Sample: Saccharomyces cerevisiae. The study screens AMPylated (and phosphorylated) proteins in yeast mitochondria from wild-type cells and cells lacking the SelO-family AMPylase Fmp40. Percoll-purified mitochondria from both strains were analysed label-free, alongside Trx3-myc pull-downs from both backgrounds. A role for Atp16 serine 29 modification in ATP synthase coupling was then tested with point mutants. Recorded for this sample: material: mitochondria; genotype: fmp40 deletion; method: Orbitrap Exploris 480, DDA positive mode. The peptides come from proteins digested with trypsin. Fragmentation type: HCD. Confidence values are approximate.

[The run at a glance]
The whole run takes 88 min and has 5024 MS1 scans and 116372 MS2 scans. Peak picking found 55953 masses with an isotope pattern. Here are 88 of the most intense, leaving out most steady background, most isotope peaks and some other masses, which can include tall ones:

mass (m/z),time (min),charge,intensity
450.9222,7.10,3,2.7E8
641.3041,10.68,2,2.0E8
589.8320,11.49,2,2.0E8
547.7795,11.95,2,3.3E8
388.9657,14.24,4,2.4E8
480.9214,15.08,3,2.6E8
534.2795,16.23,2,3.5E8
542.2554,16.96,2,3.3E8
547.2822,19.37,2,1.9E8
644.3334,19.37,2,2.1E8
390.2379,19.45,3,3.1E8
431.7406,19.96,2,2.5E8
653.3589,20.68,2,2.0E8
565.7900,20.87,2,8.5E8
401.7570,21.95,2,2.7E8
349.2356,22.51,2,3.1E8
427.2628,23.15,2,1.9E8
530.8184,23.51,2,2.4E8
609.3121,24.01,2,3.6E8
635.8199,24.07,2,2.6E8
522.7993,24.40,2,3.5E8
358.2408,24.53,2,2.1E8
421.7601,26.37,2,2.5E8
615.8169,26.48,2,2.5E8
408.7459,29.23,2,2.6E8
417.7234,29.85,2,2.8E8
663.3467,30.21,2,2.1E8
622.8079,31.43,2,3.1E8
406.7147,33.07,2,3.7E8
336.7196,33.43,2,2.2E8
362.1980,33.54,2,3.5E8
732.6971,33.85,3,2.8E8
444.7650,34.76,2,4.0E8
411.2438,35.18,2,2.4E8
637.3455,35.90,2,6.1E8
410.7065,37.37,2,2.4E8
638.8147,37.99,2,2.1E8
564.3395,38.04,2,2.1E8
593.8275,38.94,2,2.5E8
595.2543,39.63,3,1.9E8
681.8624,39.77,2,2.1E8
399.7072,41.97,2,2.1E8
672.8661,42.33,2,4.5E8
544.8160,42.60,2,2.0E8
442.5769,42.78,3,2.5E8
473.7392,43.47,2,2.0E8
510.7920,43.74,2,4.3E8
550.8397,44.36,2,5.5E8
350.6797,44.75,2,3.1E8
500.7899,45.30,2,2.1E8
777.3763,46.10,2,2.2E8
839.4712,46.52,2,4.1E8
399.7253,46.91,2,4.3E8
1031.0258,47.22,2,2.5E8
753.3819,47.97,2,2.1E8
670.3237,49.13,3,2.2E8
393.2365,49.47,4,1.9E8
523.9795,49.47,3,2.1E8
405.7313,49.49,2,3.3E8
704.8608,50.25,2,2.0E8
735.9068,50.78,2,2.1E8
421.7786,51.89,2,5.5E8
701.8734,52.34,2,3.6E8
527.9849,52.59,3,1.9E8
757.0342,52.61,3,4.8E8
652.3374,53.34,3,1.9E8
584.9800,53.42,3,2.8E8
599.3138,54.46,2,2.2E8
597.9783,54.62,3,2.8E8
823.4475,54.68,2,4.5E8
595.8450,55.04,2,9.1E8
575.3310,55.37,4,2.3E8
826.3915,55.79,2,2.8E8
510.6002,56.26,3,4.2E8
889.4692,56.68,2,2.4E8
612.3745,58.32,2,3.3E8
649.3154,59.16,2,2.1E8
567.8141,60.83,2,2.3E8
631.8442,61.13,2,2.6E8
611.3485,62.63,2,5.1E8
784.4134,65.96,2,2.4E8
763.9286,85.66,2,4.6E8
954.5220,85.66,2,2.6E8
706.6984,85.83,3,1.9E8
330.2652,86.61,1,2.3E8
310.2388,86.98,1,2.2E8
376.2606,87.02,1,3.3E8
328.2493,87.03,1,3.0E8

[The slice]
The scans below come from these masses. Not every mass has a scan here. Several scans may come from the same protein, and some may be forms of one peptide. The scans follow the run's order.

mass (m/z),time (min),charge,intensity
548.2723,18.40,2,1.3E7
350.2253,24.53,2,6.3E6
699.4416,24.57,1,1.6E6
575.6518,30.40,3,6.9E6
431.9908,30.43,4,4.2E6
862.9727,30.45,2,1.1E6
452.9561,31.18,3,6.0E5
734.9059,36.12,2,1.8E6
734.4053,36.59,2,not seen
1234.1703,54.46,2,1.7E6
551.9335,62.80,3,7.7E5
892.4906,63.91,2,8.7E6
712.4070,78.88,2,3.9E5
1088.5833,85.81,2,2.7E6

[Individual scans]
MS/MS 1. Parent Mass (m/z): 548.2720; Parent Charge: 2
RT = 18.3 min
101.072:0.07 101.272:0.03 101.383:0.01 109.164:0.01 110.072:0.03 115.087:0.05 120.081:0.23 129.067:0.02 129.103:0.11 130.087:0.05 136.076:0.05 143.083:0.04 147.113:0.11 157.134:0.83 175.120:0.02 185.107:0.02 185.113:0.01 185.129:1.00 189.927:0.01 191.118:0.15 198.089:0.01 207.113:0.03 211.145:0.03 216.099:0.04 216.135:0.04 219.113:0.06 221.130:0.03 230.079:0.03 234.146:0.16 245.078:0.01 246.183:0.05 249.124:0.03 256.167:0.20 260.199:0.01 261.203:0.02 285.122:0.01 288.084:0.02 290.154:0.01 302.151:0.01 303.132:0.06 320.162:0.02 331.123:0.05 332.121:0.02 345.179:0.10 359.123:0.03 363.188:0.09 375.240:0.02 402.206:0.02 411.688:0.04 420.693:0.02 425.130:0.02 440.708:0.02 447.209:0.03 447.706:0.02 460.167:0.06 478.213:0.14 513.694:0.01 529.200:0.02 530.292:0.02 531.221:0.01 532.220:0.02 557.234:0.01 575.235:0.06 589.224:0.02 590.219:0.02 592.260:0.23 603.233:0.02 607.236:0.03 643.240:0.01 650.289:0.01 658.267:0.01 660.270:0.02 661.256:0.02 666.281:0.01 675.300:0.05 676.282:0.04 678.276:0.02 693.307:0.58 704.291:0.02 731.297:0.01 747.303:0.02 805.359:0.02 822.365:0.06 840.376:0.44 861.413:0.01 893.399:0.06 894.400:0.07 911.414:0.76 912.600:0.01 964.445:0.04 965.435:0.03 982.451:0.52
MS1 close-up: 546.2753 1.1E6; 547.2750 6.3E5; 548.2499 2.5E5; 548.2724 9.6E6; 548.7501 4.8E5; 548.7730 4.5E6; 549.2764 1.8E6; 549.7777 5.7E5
Candidate: IAAFTNDESK
ID confidence: 99%
Peaks accounted for: 147.113 is y1; 234.146 is y2; 363.188 is y3; 478.213 is y4; 592.260 is y5; 693.307 is y6; 840.376 is y7; 420.693 is y7++; 911.414 is y8; 982.451 is y9; 185.129 is b2; 256.167 is b3; 129.103 is y1-H2O; 130.087 is y1-NH3; 216.135 is y2-H2O; 345.179 is y3-H2O; 575.235 is y5-NH3; 675.300 is y6-H2O; 676.282 is y6-NH3; 822.365 is y7-H2O; 411.688 is y7-H2O++; 893.399 is y8-H2O; 447.209 is y8-H2O++; 964.445 is y9-H2O; 157.134 is a2; 115.087 is internal-AA-CO; 143.083 is internal-AA; 191.118 is internal-AF-CO; 198.089 is internal-TN-H2O; 216.099 is internal-TN; 219.113 is internal-AF; 221.130 is internal-FT-CO; 230.079 is internal-ND; 245.078 is internal-DE; 249.124 is internal-FT; 302.151 is internal-AFT-H2O; 320.162 is internal-AFT; 331.123 is internal-TND; 359.123 is internal-NDE; 460.167 is internal-TNDE; 120.081 is immonium F; 894.400 is y8-H2O iso1

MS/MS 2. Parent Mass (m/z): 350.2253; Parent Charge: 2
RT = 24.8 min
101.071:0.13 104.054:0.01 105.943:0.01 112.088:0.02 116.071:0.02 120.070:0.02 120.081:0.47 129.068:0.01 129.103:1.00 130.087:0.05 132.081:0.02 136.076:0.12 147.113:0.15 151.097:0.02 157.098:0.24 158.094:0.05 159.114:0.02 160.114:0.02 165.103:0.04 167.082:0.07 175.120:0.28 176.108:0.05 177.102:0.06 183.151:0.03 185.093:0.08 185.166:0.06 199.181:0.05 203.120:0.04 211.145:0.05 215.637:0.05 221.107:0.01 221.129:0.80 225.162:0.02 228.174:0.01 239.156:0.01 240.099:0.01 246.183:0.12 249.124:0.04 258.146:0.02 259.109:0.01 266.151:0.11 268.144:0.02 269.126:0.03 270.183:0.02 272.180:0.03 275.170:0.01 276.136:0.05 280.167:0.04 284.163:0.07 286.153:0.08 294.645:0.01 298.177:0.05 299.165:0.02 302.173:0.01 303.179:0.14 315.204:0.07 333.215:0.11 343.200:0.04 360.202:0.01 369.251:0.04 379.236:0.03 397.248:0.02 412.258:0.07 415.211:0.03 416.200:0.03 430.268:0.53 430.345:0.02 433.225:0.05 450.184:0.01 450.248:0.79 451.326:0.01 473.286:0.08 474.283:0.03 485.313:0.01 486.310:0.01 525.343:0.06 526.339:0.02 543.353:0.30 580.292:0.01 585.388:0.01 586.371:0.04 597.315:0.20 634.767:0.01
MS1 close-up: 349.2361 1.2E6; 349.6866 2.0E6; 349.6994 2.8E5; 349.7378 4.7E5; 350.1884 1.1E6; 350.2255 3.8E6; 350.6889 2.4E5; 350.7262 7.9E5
Candidate: GVLPSVK
ID confidence: 99%
Peaks accounted for: 147.113 is y1; 246.183 is y2; 333.215 is y3; 430.268 is y4; 215.637 is y4++; 543.353 is y5; 272.180 is y5++; 157.098 is b2; 270.183 is b3; 130.087 is y1-NH3; 228.174 is y2-H2O; 315.204 is y3-H2O; 412.258 is y4-H2O; 525.343 is y5-H2O; 129.103 is a2; 266.151 is internal-PSV-H2O; 280.167 is internal-LPS-H2O; 284.163 is internal-PSV; 298.177 is internal-LPS; 397.248 is internal-VLPS

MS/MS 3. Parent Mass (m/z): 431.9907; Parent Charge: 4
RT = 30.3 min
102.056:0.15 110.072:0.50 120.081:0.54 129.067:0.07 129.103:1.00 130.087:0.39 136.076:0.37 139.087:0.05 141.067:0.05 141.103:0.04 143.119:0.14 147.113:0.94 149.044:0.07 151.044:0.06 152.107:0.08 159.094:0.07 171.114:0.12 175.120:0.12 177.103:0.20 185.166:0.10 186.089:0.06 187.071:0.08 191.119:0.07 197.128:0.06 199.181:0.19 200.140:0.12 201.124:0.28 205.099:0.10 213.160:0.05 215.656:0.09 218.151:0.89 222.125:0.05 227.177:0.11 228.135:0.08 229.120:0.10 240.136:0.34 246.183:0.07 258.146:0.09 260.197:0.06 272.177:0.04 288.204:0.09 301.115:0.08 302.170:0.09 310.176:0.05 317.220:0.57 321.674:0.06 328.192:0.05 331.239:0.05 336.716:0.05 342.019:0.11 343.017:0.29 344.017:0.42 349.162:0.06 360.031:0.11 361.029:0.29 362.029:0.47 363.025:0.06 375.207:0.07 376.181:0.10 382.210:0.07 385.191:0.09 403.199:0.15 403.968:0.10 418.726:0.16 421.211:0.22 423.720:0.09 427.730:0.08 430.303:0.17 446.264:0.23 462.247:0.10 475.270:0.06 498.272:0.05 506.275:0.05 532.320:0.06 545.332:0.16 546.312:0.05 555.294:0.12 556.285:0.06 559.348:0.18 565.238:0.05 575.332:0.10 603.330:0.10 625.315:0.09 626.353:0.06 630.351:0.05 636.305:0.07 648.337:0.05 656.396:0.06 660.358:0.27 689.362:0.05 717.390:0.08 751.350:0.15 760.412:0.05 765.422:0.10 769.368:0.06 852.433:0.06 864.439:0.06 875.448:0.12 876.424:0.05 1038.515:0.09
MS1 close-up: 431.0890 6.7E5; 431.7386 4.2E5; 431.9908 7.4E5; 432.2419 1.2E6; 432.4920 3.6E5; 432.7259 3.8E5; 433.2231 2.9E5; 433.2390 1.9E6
Candidate: EKYPNHLIGGADLVAK
ID confidence: 99%
Peaks accounted for: 147.113 is y1; 218.151 is y2; 317.220 is y3; 430.303 is y4; 215.656 is y4++; 545.332 is y5; 258.146 is b2; 421.211 is b3; 769.368 is b6; 385.191 is b6++; 498.272 is b8++; 555.294 is b10++; 129.103 is y1-H2O; 130.087 is y1-NH3; 200.140 is y2-H2O; 201.124 is y2-NH3; 328.192 is y7-H2O++; 240.136 is b2-H2O; 403.199 is b3-H2O; 751.350 is b6-H2O; 376.181 is b6-H2O++; 864.439 is b7-H2O; 102.056 is a1; 129.067 is internal-GA; 143.119 is internal-IG-CO; 171.114 is internal-IG; 185.166 is internal-LV-CO; 186.089 is internal-GGA; 187.071 is internal-AD; 199.181 is internal-LI-CO; 213.160 is internal-LV; 227.177 is internal-LI; 228.135 is internal-IGG; 229.120 is internal-DL; 301.115 is internal-GGAD; 349.162 is internal-PNH; 462.247 is internal-PNHL; 575.332 is internal-PNHLI; 110.072 is immonium H; 136.076 is immonium Y

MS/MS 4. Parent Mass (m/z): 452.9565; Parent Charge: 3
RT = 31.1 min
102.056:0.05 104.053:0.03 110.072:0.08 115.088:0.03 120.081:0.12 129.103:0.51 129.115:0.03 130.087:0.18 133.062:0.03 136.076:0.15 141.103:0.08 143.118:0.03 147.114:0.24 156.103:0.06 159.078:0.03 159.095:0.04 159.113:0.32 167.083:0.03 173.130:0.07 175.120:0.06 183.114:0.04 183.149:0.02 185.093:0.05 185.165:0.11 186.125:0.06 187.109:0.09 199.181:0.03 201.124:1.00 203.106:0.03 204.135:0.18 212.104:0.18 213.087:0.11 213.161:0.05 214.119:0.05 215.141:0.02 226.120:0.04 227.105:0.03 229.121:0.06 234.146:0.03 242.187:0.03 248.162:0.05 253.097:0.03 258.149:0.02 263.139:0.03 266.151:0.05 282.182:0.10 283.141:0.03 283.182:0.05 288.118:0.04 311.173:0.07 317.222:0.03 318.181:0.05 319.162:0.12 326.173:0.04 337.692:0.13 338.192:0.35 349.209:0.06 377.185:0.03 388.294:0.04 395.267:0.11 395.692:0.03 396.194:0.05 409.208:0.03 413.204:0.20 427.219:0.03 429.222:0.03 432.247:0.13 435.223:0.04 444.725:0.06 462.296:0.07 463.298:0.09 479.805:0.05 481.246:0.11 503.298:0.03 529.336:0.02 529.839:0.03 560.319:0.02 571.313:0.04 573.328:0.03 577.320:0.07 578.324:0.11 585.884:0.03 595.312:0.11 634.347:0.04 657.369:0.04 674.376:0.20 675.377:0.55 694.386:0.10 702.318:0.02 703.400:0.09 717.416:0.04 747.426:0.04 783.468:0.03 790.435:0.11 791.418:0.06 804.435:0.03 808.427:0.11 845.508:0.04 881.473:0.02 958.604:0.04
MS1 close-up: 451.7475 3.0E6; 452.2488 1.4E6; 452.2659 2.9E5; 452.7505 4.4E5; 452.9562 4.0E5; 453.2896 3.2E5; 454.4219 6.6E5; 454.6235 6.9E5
Candidate: SVIVLKDVDLKK
ID confidence: 90%
Peaks accounted for: 147.114 is y1; 388.294 is y3; 717.416 is y6; 845.508 is y7; 958.604 is y8; 479.805 is y8++; 529.336 is y9++; 585.884 is y10++; 187.109 is b2; 129.103 is y1-H2O; 130.087 is y1-NH3; 282.182 is b3-H2O; 159.113 is a2; 529.839 is y9++ iso1
Apparently also in the isolation window: DIPDLTTK [z=2] - 229.121 is b2; 248.162 is y2; 326.173 is b3; 349.209 is y3; 462.296 is y4; 577.320 is y5; 674.376 is y6

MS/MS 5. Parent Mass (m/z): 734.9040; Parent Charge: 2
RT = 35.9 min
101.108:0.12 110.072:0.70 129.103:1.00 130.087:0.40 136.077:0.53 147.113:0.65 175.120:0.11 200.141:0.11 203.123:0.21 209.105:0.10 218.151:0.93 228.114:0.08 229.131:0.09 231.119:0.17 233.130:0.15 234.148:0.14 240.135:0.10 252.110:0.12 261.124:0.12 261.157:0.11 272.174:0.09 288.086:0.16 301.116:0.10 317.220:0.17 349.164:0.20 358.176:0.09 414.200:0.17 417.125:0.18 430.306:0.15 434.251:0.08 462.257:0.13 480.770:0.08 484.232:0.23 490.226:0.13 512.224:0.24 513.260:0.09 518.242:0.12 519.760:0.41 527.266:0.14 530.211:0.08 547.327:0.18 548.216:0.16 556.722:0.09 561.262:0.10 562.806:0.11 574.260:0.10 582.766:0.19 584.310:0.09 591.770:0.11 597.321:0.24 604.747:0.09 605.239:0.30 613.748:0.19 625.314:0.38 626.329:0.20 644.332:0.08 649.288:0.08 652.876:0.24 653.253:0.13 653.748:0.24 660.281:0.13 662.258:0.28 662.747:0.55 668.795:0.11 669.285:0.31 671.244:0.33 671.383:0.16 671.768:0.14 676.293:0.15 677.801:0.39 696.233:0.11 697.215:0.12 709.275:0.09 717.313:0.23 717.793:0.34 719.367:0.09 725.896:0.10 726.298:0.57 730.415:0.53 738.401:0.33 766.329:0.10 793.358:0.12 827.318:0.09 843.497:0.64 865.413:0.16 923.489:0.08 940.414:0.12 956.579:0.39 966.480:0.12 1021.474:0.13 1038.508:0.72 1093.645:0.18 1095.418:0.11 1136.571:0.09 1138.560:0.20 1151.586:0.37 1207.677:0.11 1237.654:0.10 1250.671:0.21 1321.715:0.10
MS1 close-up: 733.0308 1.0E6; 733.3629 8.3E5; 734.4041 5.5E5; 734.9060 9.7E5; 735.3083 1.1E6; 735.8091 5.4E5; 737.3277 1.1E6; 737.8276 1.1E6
Candidate: YPNHLIGGADLVAK with an M+1 precursor
ID confidence: 99%
Peaks accounted for: 147.113 is y1; 218.151 is y2; 317.220 is y3; 430.306 is y4; 730.415 is y8; 843.497 is y9; 956.579 is y10; 1093.645 is y11; 547.327 is y11++; 1207.677 is y12; 652.876 is y13++; 261.124 is b2; 512.224 is b4; 625.314 is b5; 738.401 is b6; 923.489 is b9; 1038.508 is b10; 519.760 is b10++; 1151.586 is b11; 1250.671 is b12; 1321.715 is b13; 129.103 is y1-H2O; 130.087 is y1-NH3; 200.141 is y2-H2O; 1021.474 is b10-NH3; 233.130 is a2; 484.232 is a4; 597.321 is a5; 725.896 is precursor-NH3++; 252.110 is internal-NH; 301.116 is internal-GGAD; 349.164 is internal-PNH; 101.108 is immonium K; 110.072 is immonium H; 136.077 is immonium Y

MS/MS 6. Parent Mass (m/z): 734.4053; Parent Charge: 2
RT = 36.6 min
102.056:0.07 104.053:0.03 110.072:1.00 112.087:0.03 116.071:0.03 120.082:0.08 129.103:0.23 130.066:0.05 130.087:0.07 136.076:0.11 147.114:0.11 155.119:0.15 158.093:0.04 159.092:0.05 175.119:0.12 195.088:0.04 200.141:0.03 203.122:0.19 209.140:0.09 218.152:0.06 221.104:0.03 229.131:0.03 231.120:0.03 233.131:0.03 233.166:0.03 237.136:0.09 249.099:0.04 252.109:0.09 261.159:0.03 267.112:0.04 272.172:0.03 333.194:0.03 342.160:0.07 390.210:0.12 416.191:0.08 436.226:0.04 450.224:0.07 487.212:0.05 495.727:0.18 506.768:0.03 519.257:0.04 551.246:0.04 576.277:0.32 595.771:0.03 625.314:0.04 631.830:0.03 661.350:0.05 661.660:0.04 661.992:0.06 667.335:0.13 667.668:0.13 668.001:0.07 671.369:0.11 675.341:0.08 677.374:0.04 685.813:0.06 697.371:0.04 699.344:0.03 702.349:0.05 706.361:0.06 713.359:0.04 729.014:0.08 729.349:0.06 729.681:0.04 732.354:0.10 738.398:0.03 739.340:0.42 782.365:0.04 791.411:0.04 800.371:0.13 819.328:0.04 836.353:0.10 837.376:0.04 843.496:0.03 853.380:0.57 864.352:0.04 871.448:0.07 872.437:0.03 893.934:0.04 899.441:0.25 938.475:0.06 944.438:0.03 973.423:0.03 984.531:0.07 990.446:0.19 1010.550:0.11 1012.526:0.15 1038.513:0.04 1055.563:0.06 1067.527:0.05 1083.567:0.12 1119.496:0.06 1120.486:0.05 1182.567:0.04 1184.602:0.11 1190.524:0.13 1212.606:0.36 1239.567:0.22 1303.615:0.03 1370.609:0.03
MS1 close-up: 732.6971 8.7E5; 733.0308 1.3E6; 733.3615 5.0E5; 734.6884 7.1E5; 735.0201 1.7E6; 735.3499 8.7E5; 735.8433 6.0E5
Candidate: YPNHLIGGADLVAK
ID confidence: 90%
Peaks accounted for: 147.114 is y1; 218.152 is y2; 843.496 is y9; 625.314 is b5; 738.398 is b6; 1038.513 is b10; 661.350 is b13++; 129.103 is y1-H2O; 130.087 is y1-NH3; 200.141 is y2-H2O; 233.131 is a2; 110.072 is immonium H; 136.076 is immonium Y
Apparently also in the isolation window: SDGRPWTVIAEHNYGEGSAR [z=3] - 175.119 is y1; 390.210 is y4; 416.191 is b4; 519.257 is y5; 576.277 is y6; 739.340 is y7; 800.371 is b7; 853.380 is y8; 899.441 is b8; 990.446 is y9; 1012.526 is b9; 1083.567 is b10; 1119.496 is y10; 1190.524 is y11; 1212.606 is b11; 1303.615 is y12

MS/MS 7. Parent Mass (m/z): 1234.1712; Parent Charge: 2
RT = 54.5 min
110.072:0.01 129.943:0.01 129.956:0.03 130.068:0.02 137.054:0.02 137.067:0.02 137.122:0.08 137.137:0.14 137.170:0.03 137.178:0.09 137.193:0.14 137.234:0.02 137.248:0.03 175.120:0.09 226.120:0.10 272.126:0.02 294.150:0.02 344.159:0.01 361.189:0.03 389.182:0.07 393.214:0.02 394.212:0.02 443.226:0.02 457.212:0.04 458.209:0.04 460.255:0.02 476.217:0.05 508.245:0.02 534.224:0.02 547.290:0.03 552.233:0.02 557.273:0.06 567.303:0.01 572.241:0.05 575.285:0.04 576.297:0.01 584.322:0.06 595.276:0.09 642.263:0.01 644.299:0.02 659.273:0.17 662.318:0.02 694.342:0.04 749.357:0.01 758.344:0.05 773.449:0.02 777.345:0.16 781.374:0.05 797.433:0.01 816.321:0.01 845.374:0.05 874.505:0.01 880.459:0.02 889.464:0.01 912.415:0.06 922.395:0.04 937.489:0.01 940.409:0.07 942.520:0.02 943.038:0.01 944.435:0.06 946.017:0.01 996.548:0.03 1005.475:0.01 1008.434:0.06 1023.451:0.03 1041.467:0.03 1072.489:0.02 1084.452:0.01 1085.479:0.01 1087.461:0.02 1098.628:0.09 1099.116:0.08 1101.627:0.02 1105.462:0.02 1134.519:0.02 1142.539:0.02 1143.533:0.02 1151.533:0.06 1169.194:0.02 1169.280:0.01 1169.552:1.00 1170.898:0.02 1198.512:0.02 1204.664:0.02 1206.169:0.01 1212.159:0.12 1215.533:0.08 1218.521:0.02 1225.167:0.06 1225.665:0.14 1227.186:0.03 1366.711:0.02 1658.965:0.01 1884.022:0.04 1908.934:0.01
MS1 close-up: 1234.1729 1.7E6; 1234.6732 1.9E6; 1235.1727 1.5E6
Candidate: AAEVGRPQSQQTINLTTLVVGER
ID confidence: 90%
Peaks accounted for: 175.120 is y1; 361.189 is y3; 460.255 is y4; 773.449 is y7; 874.505 is y8; 1101.627 is y10; 1884.022 is y17; 942.520 is y17++; 1098.628 is y20++; 272.126 is b3; 584.322 is b6; 1366.711 is b13; 797.433 is b15++; 344.159 is y3-NH3; 443.226 is y4-NH3; 567.303 is b6-NH3; 889.464 is b17-H2O++; 946.017 is b18-H2O++; 1225.167 is precursor-H2O++; 1225.665 is precursor-NH3++

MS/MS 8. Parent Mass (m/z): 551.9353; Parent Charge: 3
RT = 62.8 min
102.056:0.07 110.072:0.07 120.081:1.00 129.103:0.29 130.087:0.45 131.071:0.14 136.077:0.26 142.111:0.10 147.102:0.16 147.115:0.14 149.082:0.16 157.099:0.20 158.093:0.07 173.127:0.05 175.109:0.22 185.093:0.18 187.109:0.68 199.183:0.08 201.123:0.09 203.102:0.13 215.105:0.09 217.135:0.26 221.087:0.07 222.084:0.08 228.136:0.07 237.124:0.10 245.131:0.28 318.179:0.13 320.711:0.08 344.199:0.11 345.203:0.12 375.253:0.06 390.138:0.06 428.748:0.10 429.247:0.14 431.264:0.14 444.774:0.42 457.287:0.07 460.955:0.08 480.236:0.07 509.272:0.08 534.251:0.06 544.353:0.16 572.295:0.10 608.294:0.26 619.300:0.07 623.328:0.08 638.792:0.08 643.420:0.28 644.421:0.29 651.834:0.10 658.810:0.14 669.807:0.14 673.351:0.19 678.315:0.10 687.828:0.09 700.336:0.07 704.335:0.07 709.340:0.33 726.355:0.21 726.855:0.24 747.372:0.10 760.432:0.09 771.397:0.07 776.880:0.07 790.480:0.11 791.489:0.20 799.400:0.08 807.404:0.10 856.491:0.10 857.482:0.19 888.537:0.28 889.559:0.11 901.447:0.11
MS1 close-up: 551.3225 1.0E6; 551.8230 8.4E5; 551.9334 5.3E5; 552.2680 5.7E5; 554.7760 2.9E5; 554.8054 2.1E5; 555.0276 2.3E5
Candidate: TTLSSTHGPGIVIDFA, carrying a calcium ion in place of two protons (+37.947 Da) at an undetermined site
ID confidence: 35%
Peaks accounted for: 237.124 is y2; 669.807 is y13++; 726.355 is y14++; 776.880 is y15++; 203.102 is b2; 709.340 is b14++; 185.093 is b2-H2O; 700.336 is b14-H2O++; 175.109 is a2; 110.072 is immonium H; 120.081 is immonium F; 726.855 is y14++ iso1

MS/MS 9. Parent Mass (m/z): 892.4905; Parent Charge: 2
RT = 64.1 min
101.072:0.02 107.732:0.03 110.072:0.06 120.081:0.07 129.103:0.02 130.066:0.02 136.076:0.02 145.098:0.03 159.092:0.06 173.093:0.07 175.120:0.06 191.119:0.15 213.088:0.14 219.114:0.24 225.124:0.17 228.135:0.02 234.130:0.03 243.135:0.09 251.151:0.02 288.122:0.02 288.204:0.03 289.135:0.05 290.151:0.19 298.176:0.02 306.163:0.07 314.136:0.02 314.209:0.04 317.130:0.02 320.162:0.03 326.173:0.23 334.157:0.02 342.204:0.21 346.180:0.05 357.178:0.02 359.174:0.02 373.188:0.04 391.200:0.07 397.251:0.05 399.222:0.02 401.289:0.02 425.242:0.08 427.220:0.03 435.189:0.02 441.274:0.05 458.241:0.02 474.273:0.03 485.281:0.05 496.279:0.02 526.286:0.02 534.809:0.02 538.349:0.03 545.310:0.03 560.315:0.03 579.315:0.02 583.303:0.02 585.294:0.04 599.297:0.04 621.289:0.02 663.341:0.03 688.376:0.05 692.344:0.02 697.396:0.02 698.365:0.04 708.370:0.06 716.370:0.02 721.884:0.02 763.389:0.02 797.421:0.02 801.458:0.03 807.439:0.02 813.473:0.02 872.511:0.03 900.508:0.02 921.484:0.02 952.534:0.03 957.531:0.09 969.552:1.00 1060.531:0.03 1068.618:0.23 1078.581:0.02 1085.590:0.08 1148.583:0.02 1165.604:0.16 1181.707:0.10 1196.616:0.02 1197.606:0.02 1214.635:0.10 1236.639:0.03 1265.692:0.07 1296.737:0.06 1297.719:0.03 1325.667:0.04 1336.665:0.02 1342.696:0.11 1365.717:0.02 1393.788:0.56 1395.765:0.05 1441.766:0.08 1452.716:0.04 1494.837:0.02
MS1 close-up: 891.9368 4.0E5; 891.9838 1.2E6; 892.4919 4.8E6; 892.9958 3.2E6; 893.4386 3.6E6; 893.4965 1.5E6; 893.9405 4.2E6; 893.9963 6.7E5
Candidate: AFATPDIVPALQSQVAR
ID confidence: 99%
Peaks accounted for: 175.120 is y1; 560.315 is y5; 688.376 is y6; 801.458 is y7; 969.552 is y9; 485.281 is y9++; 1068.618 is y10; 534.809 is y10++; 1181.707 is y11; 1296.737 is y12; 1393.788 is y13; 697.396 is y13++; 1494.837 is y14; 219.114 is b2; 290.151 is b3; 391.200 is b4; 716.370 is b7; 952.534 is y9-NH3; 373.188 is b4-H2O; 797.421 is b8-H2O; 191.119 is a2; 145.098 is internal-AT-CO; 173.093 is internal-AT; 213.088 is internal-PD; 228.135 is internal-QV; 314.136 is internal-TPD; 320.162 is internal-FAT; 326.173 is internal-PDI; 425.242 is internal-PDIV; 427.220 is internal-TPDI; 101.072 is immonium Q; 120.081 is immonium F

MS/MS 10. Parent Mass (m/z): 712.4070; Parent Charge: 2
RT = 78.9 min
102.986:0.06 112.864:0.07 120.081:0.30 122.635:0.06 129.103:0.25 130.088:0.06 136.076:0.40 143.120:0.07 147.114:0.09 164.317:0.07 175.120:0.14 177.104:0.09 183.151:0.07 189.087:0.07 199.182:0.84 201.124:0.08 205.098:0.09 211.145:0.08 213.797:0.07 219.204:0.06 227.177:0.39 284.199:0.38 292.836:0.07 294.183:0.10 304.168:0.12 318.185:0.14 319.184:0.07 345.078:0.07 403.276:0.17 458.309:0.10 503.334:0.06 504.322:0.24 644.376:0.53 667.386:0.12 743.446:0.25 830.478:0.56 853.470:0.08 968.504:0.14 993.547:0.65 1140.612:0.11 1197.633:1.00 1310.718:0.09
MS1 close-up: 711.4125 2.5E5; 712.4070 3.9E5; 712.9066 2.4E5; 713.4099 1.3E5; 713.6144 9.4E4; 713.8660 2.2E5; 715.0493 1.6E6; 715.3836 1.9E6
Candidate: LIGFYSVGEIIGR
ID confidence: 99%
Peaks accounted for: 175.120 is y1; 458.309 is y4; 644.376 is y6; 743.446 is y7; 830.478 is y8; 993.547 is y9; 1140.612 is y10; 1197.633 is y11; 1310.718 is y12; 227.177 is b2; 284.199 is b3; 199.182 is a2; 177.104 is internal-GF-CO; 205.098 is internal-GF; 318.185 is internal-IGF; 120.081 is immonium F; 136.076 is immonium Y

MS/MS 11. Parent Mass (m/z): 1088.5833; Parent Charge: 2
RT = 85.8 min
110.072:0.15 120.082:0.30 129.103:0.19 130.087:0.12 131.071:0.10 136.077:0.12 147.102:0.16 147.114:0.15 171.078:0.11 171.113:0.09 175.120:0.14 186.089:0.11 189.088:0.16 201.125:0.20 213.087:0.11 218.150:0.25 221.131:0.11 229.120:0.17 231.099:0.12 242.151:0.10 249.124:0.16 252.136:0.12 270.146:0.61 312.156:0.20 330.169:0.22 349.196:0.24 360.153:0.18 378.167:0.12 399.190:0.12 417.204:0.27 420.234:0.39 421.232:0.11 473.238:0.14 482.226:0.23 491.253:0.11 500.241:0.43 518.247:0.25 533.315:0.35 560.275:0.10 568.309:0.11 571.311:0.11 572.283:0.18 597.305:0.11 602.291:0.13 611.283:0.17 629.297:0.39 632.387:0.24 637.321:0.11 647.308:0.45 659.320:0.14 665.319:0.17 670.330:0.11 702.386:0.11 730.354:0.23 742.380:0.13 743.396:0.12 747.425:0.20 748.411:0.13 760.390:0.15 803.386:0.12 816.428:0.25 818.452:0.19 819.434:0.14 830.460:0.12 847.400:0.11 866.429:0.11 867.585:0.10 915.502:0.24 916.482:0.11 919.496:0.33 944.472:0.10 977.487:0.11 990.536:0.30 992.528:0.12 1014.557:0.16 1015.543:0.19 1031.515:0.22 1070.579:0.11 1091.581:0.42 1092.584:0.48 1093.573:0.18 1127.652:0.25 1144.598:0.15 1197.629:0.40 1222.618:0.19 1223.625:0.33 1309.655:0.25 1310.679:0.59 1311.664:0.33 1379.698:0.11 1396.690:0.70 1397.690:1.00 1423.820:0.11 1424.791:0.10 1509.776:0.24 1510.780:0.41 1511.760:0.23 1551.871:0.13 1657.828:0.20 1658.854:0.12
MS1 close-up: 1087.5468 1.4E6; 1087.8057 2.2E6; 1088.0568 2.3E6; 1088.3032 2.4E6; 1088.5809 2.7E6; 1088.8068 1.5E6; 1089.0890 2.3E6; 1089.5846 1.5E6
Compared with scan 10, the neutral mass is about 752.35 Da heavier. Shared peaks include that scan's y1, y8 and y11.
Candidate: YGAYGIQLIGFYSVGEIIGR
ID confidence: 90%
Peaks accounted for: 175.120 is y1; 830.460 is y8; 1197.629 is y11; 1423.820 is y13; 1551.871 is y14; 866.429 is b8; 120.082 is immonium F; 136.077 is immonium Y

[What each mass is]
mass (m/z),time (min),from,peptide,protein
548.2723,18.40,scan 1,IAAFTNDESK,MRPL1
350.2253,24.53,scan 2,GVLPSVK,MRPL1
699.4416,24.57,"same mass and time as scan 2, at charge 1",GVLPSVK,MRPL1
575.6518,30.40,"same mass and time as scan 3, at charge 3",EKYPNHLIGGADLVAK,MRPL1
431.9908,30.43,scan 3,EKYPNHLIGGADLVAK,MRPL1
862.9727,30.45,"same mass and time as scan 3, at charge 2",EKYPNHLIGGADLVAK,MRPL1
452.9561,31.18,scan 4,SVIVLKDVDLKK,FUN14
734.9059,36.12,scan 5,YPNHLIGGADLVAK with an M+1 precursor,MRPL1
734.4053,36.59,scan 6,YPNHLIGGADLVAK,MRPL1
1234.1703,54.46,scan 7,AAEVGRPQSQQTINLTTLVVGER,MRPL1
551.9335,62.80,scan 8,TTLSSTHGPGIVIDFA + a calcium ion in place of two protons (+37.947 Da) (site open) (only a guess),"MRPL1, if the peptide is right"
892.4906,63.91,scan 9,AFATPDIVPALQSQVAR,MRPL1
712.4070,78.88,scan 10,LIGFYSVGEIIGR,ATP20
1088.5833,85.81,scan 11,YGAYGIQLIGFYSVGEIIGR,ATP20

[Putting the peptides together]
- Scans 1, 2, 3, 5, 6, 7 and 9: 6 peptides of Large ribosomal subunit protein uL1m (MRPL1, Q04599). These scans cover residues 86-108, 128-137, 143-158, 171-187 and 193-199 of its 285 residues. Scan 8 may belong here too.
- Scans 10 and 11: 2 peptides of ATP synthase subunit g, mitochondrial (ATP20, Q12233). These scans cover residues 87-106 of its 115 residues.